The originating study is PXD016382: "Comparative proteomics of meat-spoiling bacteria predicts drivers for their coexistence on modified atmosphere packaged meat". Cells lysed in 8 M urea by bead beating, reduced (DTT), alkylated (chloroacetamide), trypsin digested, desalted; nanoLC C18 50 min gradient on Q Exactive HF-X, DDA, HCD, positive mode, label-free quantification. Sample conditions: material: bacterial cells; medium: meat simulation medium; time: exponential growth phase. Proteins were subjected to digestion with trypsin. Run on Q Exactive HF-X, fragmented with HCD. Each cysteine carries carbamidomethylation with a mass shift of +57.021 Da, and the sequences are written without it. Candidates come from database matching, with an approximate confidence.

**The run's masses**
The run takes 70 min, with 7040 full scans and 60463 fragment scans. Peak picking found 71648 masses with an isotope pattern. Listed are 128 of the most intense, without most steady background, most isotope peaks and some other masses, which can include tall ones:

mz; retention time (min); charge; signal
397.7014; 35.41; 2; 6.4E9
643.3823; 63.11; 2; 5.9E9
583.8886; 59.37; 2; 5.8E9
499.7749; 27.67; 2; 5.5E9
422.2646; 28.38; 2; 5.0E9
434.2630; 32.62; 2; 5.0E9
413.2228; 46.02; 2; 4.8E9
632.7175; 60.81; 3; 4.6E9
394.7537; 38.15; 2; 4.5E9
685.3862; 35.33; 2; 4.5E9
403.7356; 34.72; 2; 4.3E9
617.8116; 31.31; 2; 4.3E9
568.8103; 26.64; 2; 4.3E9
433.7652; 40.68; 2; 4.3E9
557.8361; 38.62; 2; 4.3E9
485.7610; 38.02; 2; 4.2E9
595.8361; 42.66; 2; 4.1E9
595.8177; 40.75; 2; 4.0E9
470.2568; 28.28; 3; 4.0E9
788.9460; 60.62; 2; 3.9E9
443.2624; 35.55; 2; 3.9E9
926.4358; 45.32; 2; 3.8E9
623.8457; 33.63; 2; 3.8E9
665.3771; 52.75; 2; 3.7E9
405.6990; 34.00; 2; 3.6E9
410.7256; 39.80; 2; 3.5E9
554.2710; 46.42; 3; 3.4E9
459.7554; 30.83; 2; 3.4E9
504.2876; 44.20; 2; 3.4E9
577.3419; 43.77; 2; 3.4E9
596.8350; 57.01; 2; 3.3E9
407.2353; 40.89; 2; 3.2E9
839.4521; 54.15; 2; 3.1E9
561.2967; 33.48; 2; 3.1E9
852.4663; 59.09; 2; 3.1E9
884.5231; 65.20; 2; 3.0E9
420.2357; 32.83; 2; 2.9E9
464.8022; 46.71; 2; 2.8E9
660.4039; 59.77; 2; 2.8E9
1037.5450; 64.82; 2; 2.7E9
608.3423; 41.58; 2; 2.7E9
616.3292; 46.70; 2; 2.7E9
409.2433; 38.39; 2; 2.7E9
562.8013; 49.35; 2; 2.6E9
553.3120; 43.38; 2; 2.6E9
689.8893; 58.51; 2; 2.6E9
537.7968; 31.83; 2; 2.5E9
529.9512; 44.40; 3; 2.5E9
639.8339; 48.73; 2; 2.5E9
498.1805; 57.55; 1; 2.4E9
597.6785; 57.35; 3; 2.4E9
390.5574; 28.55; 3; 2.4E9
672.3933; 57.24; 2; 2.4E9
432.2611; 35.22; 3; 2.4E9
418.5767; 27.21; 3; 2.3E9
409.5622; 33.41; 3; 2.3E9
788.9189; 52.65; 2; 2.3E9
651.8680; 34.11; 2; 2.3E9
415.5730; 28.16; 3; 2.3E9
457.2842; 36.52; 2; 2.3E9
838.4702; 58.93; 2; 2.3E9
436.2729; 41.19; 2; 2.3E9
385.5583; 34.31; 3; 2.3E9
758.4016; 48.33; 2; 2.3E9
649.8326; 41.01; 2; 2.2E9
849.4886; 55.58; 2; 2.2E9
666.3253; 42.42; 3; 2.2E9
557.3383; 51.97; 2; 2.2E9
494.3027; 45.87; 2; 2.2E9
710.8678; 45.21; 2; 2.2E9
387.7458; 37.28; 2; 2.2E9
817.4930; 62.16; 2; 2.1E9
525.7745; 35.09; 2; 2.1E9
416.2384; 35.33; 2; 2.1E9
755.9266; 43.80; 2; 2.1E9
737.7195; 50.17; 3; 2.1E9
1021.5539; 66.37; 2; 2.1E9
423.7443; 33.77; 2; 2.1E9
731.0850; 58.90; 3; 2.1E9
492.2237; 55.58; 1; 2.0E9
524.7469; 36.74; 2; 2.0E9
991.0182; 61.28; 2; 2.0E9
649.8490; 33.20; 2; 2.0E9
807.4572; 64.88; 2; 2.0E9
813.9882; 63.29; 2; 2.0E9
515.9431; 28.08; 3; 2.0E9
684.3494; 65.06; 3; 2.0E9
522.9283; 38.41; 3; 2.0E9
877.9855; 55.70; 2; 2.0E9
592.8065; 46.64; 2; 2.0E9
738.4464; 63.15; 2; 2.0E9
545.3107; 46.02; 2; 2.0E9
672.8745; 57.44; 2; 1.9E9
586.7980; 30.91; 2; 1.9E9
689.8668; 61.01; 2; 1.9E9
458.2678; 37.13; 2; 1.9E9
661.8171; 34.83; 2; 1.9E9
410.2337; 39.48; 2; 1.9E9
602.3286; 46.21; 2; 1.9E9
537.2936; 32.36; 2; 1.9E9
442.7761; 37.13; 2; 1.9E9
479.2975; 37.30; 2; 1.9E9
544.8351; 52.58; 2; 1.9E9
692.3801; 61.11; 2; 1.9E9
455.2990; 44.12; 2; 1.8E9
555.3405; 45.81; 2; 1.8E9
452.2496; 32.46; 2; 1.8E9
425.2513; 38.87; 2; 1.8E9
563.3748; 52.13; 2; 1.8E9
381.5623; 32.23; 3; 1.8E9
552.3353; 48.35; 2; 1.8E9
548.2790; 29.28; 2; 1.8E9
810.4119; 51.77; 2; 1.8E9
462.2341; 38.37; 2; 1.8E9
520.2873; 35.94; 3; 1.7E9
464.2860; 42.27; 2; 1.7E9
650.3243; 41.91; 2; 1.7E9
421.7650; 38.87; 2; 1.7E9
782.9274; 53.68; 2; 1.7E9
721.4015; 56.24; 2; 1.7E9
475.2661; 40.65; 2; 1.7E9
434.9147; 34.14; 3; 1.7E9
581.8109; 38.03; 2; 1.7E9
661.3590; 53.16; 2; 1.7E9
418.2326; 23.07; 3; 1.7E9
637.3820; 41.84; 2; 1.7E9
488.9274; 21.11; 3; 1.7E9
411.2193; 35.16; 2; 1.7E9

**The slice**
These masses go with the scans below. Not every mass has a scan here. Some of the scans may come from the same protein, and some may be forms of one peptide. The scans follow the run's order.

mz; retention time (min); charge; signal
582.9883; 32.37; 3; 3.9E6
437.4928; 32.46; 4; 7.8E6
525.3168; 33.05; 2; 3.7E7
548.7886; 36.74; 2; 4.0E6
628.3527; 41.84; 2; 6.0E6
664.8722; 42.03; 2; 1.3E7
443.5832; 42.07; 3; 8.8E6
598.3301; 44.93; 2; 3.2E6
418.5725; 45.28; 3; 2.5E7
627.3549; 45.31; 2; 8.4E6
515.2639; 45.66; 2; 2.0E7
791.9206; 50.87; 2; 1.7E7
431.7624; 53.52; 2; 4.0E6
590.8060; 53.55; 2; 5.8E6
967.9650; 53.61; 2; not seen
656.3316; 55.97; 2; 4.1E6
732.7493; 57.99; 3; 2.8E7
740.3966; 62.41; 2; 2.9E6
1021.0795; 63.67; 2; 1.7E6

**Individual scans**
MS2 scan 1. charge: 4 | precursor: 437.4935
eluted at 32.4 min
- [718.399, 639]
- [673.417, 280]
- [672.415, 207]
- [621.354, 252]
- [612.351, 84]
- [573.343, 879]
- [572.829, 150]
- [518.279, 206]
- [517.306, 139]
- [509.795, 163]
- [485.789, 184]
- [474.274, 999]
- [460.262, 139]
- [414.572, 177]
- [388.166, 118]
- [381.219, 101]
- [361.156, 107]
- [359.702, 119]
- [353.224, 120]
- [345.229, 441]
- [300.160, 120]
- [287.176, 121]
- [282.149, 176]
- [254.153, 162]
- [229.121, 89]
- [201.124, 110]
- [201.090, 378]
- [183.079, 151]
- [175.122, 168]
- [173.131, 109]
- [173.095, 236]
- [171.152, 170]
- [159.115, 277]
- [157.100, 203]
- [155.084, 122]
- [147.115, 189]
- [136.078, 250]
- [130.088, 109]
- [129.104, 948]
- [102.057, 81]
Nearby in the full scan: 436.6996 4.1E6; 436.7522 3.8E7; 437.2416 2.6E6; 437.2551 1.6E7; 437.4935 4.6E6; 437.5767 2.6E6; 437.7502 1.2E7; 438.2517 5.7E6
Identified fragments: y1-NH3 (130.088) | immonium Y (136.078) | y1 (147.115) | b4-H2O (388.166) | y11(3+) (414.572) | y10(2+) (572.829) | y11-H2O(2+) (612.351) | y11(2+) (621.354)
Likeliest peptide: QGGYVPTIRPGKDTEK isolated at M+1
Confidence: toss-up, 50%

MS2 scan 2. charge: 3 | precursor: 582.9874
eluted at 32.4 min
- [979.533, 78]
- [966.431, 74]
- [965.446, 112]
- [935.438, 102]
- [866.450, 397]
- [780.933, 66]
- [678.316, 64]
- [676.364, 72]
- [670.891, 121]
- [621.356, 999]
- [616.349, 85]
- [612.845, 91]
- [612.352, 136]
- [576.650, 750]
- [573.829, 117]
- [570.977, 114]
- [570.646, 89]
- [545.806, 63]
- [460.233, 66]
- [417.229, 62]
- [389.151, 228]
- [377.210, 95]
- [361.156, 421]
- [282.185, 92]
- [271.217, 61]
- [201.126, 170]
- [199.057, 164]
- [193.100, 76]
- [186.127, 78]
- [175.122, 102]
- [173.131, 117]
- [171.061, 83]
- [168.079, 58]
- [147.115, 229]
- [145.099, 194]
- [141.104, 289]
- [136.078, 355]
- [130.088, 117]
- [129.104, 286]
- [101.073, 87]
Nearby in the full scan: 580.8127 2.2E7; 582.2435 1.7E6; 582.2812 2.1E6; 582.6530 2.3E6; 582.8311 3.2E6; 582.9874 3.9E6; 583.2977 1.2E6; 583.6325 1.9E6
Identified fragments: a1 (101.073) | y1-H2O (129.104) | y1-NH3 (130.088) | immonium Y (136.078) | y1 (147.115) | b2-H2O (168.079) | int. GK (186.127) | y3 (377.210) | b4-NH3 (389.151) | prec-H2O(3+) (576.650) | y11-H2O(2+) (612.352) | y11-NH3(2+) (612.845) | y11(2+) (621.356) | y12(2+) (670.891) | b13-H2O(2+) (676.364) | y14(2+) (780.933)
Likeliest peptide: QGGYVPTIRPGKDTEK isolated at M+1
Confidence: very likely, 90%

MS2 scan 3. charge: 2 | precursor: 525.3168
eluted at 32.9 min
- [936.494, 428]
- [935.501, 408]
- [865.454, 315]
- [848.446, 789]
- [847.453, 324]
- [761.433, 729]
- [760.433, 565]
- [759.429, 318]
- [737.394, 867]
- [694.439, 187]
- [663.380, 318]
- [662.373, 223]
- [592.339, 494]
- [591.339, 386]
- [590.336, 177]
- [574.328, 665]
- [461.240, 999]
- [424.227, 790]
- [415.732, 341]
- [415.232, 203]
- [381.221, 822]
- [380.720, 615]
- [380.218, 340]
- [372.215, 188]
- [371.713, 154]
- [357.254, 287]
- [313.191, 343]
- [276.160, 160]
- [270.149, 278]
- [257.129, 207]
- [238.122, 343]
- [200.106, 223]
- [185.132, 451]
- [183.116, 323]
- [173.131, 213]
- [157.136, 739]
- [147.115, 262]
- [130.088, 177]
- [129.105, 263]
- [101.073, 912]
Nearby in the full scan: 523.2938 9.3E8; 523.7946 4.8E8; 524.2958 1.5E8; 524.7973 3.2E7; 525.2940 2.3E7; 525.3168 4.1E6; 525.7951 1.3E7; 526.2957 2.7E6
Identified fragments: a2 (101.073) | y1-NH3 (130.088) | y1 (147.115) | b3 (257.129) | y3 (357.254)
Likeliest peptide: GAQVSHLPLK
Confidence: very likely, 90%

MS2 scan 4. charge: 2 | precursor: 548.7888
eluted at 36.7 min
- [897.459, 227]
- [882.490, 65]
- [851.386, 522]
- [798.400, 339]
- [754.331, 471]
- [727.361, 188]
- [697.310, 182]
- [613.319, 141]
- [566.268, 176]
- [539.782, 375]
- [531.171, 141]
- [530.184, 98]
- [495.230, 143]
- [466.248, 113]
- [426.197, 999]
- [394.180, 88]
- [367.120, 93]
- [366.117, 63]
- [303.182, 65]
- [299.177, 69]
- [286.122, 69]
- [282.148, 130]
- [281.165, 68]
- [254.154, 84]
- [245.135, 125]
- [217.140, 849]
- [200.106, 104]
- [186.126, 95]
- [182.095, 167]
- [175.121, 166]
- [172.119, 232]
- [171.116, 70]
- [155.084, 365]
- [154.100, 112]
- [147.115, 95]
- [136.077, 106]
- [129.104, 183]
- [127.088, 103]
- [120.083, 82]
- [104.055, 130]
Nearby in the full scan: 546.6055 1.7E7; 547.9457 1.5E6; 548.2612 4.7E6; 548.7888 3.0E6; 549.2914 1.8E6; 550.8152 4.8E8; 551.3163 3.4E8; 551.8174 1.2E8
Identified fragments: immonium F (120.083) | immonium Y (136.077) | y1 (175.121) | b2-H2O (182.095) | b2 (200.106) | b3-H2O (281.165) | b3-NH3 (282.148) | b3 (299.177) | y2 (303.182) | y3 (466.248) | prec-H2O(2+) (539.782) | y4 (613.319) | y5 (727.361) | y6 (798.400)
Likeliest peptide: QAVANFYQR
Confidence: near certain, 99%
Likely co-fragmented peptide: MIPGMATCSK (2+, m/z 548.26): y1 (147.115) | b2 (245.135) | y3 (394.180) | y4 (495.230) | y5 (566.268) | y6 (697.310) | y7 (754.331) | y8 (851.386)

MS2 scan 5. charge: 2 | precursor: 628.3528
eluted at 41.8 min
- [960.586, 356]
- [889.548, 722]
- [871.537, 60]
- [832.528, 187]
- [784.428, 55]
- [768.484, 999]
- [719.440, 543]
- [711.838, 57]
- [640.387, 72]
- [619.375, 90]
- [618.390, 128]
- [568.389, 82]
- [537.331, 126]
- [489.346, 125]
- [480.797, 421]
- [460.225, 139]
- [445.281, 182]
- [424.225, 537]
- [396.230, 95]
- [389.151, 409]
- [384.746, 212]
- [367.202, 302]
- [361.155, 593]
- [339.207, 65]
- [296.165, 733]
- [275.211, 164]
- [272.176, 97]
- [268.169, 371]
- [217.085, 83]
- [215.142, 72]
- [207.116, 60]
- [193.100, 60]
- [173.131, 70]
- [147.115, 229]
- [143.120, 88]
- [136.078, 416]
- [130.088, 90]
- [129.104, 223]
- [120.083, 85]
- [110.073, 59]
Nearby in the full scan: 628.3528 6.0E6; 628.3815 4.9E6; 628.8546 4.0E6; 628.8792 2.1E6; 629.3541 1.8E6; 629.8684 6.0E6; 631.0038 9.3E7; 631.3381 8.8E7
Identified fragments: y1-NH3 (130.088) | immonium Y (136.078) | y1 (147.115) | y7(2+) (384.746) | b4 (389.151) | y7 (768.484)
Likeliest peptide: [-17.0265]-QGGYVPTIRPGK
Confidence: very likely, 90%

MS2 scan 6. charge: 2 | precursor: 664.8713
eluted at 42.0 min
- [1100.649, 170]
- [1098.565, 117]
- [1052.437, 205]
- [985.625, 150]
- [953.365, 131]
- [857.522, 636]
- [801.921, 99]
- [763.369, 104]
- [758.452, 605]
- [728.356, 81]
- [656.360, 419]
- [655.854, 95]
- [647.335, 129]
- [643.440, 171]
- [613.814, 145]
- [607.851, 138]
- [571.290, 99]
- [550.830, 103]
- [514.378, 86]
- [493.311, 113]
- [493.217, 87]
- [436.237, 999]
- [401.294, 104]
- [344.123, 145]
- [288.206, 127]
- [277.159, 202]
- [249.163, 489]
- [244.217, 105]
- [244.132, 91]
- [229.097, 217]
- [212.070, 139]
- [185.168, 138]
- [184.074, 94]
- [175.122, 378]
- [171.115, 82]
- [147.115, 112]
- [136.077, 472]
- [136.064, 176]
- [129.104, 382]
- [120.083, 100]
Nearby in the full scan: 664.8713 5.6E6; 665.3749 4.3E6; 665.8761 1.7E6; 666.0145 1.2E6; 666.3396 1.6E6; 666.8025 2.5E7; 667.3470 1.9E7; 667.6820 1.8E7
Identified fragments: y1 (175.122) | b2-NH3 (212.070) | b2 (229.097) | int. DK (244.132) | y2 (288.206) | b3 (344.123) | y3 (401.294) | y8(2+) (493.311) | y4 (514.378) | y9(2+) (550.830) | b5 (571.290) | y10(2+) (607.851) | prec-NH3(2+) (656.360) | y6 (758.452) | y7 (857.522) | y8 (985.625) | y9 (1100.649)
Likeliest peptide: NNDKVDEIILR
Confidence: near certain, 99%

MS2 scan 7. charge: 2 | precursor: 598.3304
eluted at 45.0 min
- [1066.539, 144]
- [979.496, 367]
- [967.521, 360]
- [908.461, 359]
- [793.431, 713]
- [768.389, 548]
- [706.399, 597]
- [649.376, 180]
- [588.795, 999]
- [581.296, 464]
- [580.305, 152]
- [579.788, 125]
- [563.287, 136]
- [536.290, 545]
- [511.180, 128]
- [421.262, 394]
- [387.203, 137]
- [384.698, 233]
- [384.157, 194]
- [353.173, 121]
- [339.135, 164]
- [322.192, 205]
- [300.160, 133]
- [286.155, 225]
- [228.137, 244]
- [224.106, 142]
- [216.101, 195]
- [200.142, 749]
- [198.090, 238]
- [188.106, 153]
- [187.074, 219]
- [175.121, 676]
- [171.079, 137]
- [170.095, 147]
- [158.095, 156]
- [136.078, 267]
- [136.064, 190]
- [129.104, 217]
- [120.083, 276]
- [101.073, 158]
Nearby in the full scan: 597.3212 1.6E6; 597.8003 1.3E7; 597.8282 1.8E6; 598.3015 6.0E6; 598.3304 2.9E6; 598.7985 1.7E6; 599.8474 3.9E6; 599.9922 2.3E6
Identified fragments: no ion series assigned
Likeliest peptide: no confident match

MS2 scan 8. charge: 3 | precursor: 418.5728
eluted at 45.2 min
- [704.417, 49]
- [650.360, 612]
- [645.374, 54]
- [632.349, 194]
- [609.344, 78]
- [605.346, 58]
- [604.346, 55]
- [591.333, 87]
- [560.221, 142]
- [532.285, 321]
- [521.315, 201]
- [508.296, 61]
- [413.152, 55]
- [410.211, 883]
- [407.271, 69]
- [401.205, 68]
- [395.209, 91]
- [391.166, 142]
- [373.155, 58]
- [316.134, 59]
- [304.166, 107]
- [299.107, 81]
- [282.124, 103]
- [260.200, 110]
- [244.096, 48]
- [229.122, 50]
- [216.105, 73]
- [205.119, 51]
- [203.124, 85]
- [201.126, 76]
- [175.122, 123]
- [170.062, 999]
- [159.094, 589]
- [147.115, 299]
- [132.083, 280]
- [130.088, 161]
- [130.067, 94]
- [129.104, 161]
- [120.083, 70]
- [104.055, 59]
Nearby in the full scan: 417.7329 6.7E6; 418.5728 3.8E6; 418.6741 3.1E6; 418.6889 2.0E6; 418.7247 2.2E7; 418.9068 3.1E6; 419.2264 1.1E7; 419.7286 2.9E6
Identified fragments: y1 (175.122) | b3 (282.124) | y2 (304.166) | b4 (395.209) | b5 (508.296) | y4 (532.285) | b6-H2O (591.333) | b6 (609.344) | b7-H2O (704.417)
Likeliest peptide: SGHILTLDIER
Confidence: very likely, 90%

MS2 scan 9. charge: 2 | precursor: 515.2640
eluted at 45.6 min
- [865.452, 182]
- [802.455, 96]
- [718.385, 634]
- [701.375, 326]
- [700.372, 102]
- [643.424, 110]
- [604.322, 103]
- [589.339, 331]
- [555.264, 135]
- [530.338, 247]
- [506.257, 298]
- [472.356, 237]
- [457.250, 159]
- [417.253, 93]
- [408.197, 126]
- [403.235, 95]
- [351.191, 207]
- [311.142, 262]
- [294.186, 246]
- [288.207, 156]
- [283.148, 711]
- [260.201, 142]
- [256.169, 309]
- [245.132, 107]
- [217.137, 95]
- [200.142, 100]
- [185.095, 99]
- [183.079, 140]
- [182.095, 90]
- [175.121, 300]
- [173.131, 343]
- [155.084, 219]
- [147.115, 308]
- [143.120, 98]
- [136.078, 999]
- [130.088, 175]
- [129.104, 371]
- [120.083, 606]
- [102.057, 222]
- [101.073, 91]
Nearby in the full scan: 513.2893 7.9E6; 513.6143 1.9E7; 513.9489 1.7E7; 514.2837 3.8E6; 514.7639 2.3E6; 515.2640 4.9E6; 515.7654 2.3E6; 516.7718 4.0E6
Identified fragments: a1 (101.073) | immonium E (102.057) | immonium F (120.083) | y1-H2O (129.104) | y1-NH3 (130.088) | immonium Y (136.078) | y1 (147.115) | b2-H2O (182.095) | b2-NH3 (183.079) | int. PF-CO (217.137) | int. PF (245.132) | y2 (294.186) | b3-H2O (311.142) | y5(2+) (351.191) | b4-H2O (408.197) | y3 (457.250) | prec-H2O(2+) (506.257) | b5-H2O (555.264) | y4 (604.322) | y5 (701.375)
Likeliest peptide: QAEPFYFK
Confidence: near certain, 99%

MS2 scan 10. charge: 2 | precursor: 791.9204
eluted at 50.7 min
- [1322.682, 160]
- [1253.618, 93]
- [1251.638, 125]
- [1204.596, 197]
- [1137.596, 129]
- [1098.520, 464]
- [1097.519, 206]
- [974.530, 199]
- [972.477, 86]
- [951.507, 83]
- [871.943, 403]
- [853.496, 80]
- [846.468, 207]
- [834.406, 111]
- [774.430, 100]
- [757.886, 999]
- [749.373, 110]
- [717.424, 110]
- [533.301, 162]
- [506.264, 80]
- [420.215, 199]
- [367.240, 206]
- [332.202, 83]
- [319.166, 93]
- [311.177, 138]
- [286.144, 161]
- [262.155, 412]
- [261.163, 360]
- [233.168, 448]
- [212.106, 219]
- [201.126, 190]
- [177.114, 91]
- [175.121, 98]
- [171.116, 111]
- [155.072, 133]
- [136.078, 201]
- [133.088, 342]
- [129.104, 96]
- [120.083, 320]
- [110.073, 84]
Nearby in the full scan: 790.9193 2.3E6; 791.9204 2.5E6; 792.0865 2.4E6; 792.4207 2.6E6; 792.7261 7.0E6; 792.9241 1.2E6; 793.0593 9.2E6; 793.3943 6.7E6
Identified fragments: immonium F (120.083) | y1-H2O (129.104) | immonium Y (136.078) | a2 (233.168) | b2 (261.163) | y3 (319.166) | b3 (332.202) | y4 (420.215) | y5 (533.301) | y7 (717.424) | y8 (846.468) | y9 (974.530) | y10 (1137.596) | y11 (1251.638) | y12 (1322.682)
Likeliest peptide: LFANYQEAIITGDK
Confidence: near certain, 99%

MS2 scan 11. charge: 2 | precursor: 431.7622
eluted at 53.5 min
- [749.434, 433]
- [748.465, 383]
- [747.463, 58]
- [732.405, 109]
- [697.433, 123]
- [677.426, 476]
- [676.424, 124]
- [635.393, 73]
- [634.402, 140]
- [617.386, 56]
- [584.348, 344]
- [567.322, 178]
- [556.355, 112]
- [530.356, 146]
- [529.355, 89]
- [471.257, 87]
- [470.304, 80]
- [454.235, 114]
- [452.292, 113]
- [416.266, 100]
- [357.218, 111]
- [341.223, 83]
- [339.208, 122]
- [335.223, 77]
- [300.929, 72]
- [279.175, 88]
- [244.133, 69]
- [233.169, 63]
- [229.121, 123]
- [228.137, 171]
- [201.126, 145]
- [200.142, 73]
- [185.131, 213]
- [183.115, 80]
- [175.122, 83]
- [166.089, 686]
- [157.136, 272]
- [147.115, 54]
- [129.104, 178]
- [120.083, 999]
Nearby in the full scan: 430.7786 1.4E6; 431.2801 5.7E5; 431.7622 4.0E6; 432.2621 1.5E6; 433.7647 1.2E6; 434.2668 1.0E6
Identified fragments: immonium F (120.083) | y1 (166.089) | int. LN-CO (200.142) | a2 (201.126) | int. LN (228.137) | b2 (229.121) | int. DK (244.133) | y2 (279.175) | b3-H2O (339.208) | int. LNL (341.223) | b3 (357.218) | b4-H2O (452.292) | b4 (470.304) | a5 (556.355) | b5-NH3 (567.322) | b5 (584.348) | y5 (634.402) | b6 (697.433) | y6-NH3 (732.405) | y6 (749.434)
Likeliest peptide: IDKLNLF
Confidence: near certain, 99%

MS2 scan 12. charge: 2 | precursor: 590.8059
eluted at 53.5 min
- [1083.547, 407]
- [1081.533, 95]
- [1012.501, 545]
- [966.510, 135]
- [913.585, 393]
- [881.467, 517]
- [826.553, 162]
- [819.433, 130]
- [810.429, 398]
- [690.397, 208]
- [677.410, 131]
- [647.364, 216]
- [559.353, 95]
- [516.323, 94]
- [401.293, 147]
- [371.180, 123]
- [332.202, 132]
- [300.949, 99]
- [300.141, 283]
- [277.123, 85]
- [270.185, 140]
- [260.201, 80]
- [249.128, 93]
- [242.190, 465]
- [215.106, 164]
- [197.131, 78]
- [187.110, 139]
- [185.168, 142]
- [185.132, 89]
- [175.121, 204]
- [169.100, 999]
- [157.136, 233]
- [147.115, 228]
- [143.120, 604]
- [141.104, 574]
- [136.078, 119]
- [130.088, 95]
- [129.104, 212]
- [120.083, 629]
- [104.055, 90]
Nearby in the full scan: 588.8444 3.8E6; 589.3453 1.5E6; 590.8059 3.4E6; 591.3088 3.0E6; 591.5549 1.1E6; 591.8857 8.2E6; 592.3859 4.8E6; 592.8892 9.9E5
Identified fragments: immonium M (104.055) | immonium F (120.083) | y1-H2O (129.104) | y1-NH3 (130.088) | y1 (147.115) | a2 (187.110) | b2 (215.106) | y5 (559.353) | y6 (690.397) | y7 (819.433) | y8 (966.510) | y9 (1081.533)
Likeliest peptide: VDFEMAEIVK
Confidence: near certain, 98%
Likely co-fragmented peptide: PAMAYMDIIR (2+, m/z 590.80): b2 (169.100) | y1 (175.121) | b3 (300.141) | b4 (371.180) | y3 (401.293) | y4 (516.323) | y5 (647.364) | y6 (810.429) | y7 (881.467) | y9 (1083.547)

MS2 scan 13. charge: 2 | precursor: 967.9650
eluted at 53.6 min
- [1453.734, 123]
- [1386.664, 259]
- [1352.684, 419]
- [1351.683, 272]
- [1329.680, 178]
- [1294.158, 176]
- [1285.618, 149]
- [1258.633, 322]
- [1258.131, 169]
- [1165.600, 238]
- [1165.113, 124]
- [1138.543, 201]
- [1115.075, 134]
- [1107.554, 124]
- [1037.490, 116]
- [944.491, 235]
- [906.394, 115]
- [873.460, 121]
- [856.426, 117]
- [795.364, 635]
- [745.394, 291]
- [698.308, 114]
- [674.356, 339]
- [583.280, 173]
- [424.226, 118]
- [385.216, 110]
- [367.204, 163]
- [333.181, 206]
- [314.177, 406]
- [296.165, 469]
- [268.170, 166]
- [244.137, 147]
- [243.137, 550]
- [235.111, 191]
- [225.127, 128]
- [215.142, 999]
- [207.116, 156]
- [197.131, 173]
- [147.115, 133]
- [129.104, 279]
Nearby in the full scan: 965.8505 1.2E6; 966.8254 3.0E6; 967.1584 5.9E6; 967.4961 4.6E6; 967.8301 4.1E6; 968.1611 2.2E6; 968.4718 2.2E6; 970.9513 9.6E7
Identified fragments: y1-H2O (129.104) | y1 (147.115) | a2 (207.116) | b2 (235.111) | y5 (583.280) | y6 (698.308) | y7 (795.364) | y8-H2O (906.394) | y9 (1037.490) | y10 (1138.543) | y11 (1285.618) | y12 (1386.664)
Likeliest peptide: SFASGVTFTIEPN[+0.9840]GSYEK
Confidence: near certain, 99%

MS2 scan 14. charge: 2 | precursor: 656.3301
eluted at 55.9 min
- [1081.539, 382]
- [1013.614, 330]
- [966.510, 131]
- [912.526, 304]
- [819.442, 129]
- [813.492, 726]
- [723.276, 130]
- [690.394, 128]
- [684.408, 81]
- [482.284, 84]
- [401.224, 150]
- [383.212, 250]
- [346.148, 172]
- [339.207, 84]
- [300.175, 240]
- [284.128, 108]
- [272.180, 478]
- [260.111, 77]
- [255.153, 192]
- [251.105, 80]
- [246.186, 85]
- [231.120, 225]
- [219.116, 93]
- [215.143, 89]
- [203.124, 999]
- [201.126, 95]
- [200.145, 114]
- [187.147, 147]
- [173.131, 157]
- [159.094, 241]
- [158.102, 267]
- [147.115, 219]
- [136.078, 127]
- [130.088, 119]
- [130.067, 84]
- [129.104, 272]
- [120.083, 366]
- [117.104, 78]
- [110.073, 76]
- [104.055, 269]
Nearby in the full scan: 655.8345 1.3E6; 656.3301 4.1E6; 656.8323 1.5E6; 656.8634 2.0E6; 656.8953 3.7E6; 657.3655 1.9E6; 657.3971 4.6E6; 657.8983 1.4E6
Against scan 12, the neutral mass is about 131.05 Da heavier. The peaks in common include scan 12's y1, y6, y7, y8 and y9. Moved by the same mass: that scan's b2 to 346.148 (b3 here).
Identified fragments: immonium M (104.055) | immonium F (120.083) | y1-H2O (129.104) | y1-NH3 (130.088) | y1 (147.115) | a2 (203.124) | b2 (231.120) | y2 (246.186) | b3 (346.148) | y6 (690.394) | y7 (819.442) | y8 (966.510) | y9 (1081.539)
Likeliest peptide: MVDFEMAEIVK
Confidence: near certain, 99%

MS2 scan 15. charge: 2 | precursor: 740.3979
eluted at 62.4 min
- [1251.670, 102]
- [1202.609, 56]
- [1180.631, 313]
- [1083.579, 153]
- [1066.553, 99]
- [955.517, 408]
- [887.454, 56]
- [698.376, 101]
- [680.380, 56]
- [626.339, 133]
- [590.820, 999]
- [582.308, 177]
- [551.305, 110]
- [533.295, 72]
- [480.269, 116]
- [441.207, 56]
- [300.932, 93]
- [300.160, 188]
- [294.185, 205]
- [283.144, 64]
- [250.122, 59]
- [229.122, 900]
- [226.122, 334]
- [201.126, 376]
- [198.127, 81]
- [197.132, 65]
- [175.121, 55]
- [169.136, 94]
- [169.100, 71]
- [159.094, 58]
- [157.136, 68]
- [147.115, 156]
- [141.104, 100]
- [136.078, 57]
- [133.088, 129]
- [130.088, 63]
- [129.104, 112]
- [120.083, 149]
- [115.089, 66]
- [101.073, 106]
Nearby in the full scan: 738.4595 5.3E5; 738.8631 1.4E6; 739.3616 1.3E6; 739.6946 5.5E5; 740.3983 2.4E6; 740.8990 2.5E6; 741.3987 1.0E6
Identified fragments: immonium Q (101.073) | immonium F (120.083) | y1-H2O (129.104) | y1-NH3 (130.088) | int. AP-CO (141.104) | y1 (147.115) | immonium W (159.094) | int. AP (169.100) | int. PQ-CO (198.127) | a2 (201.126) | int. PQ (226.122) | b2 (229.122) | int. PQG (283.144) | y2 (294.185) | b3 (300.160) | y3 (480.269) | y4-H2O (533.295) | y4 (551.305) | y10-NH3(2+) (582.308) | y10(2+) (590.820) | y11(2+) (626.339) | y5 (698.376) | y8 (955.517) | y9-NH3 (1066.553) | y9 (1083.579) | y10 (1180.631) | y11 (1251.670)
Likeliest peptide: VEAPQGSLFAWFK
Confidence: near certain, 99%

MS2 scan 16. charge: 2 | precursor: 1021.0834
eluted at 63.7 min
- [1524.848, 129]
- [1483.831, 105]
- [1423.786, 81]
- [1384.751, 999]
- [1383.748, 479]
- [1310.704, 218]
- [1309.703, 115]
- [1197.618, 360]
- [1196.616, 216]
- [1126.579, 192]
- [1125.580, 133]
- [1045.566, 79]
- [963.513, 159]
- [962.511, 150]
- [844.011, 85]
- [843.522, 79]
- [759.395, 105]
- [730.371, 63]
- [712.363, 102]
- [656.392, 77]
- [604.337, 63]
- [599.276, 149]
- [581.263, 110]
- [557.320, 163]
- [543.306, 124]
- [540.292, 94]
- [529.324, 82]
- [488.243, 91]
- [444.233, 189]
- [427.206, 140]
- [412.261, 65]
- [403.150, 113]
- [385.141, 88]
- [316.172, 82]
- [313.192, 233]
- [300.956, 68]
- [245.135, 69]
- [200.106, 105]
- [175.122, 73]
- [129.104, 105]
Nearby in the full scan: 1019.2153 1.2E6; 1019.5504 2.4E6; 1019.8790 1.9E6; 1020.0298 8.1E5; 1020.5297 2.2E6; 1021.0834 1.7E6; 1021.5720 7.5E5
Identified fragments: no ion series assigned
Likeliest peptide: no confident match

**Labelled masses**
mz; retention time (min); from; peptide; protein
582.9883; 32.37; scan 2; QGGYVPTIRPGKDTEK isolated at M+1; secY
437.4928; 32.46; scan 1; QGGYVPTIRPGKDTEK isolated at M+1 (uncertain); secY, if the peptide is right
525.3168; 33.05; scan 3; GAQVSHLPLK; secY
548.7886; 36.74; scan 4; QAVANFYQR; mtnE
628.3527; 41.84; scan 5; [-17.0265]-QGGYVPTIRPGK; secY
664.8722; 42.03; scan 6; NNDKVDEIILR; Putative lipase/esterase (A0A2X0QFF0)
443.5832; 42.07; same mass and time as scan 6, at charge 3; NNDKVDEIILR; Putative lipase/esterase (A0A2X0QFF0)
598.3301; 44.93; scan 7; unlabelled; -
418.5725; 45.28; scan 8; SGHILTLDIER; Carboxylesterase (A0A1D2LWU7)
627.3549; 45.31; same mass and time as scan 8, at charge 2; SGHILTLDIER; Carboxylesterase (A0A1D2LWU7)
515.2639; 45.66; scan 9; QAEPFYFK; Carboxylesterase (A0A1D2LWU7)
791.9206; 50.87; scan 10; LFANYQEAIITGDK; Putative lipase/esterase (A0A2X0QFF0)
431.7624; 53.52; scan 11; IDKLNLF; mtnE
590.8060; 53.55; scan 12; VDFEMAEIVK; mtnE
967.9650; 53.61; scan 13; SFASGVTFTIEPN[+0.9840]GSYEK; Putative lipase/esterase (A0A2X0QFF0)
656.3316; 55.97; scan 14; MVDFEMAEIVK; mtnE
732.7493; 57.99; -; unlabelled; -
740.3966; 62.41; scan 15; VEAPQGSLFAWFK; mtnE
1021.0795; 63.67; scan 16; unlabelled; -

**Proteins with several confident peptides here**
- Scans 2, 3 and 5: 3 peptides of Protein translocase subunit SecY (secY, A0A1D2JVC3). These scans cover residues 256-265 and 344-359 of its 431 residues. Scan 1 may belong here too.
- Scans 4, 11, 12, 14 and 15: 5 peptides of Aspartate aminotransferase (mtnE, A0A1D2LZ78). These scans cover residues 1-11, 78-86, 318-330 and 384-390 of its 390 residues.
- Scans 6, 10 and 13: 3 peptides of Putative lipase/esterase (BTBSAS_150013, A0A2X0QFF0). These scans cover residues 85-102, 238-251 and 259-269 of its 273 residues.
- Scans 8 and 9: 2 peptides of Carboxylesterase (CNY62_07980, A0A1D2LWU7). These scans cover residues 5-12 and 220-230 of its 248 residues.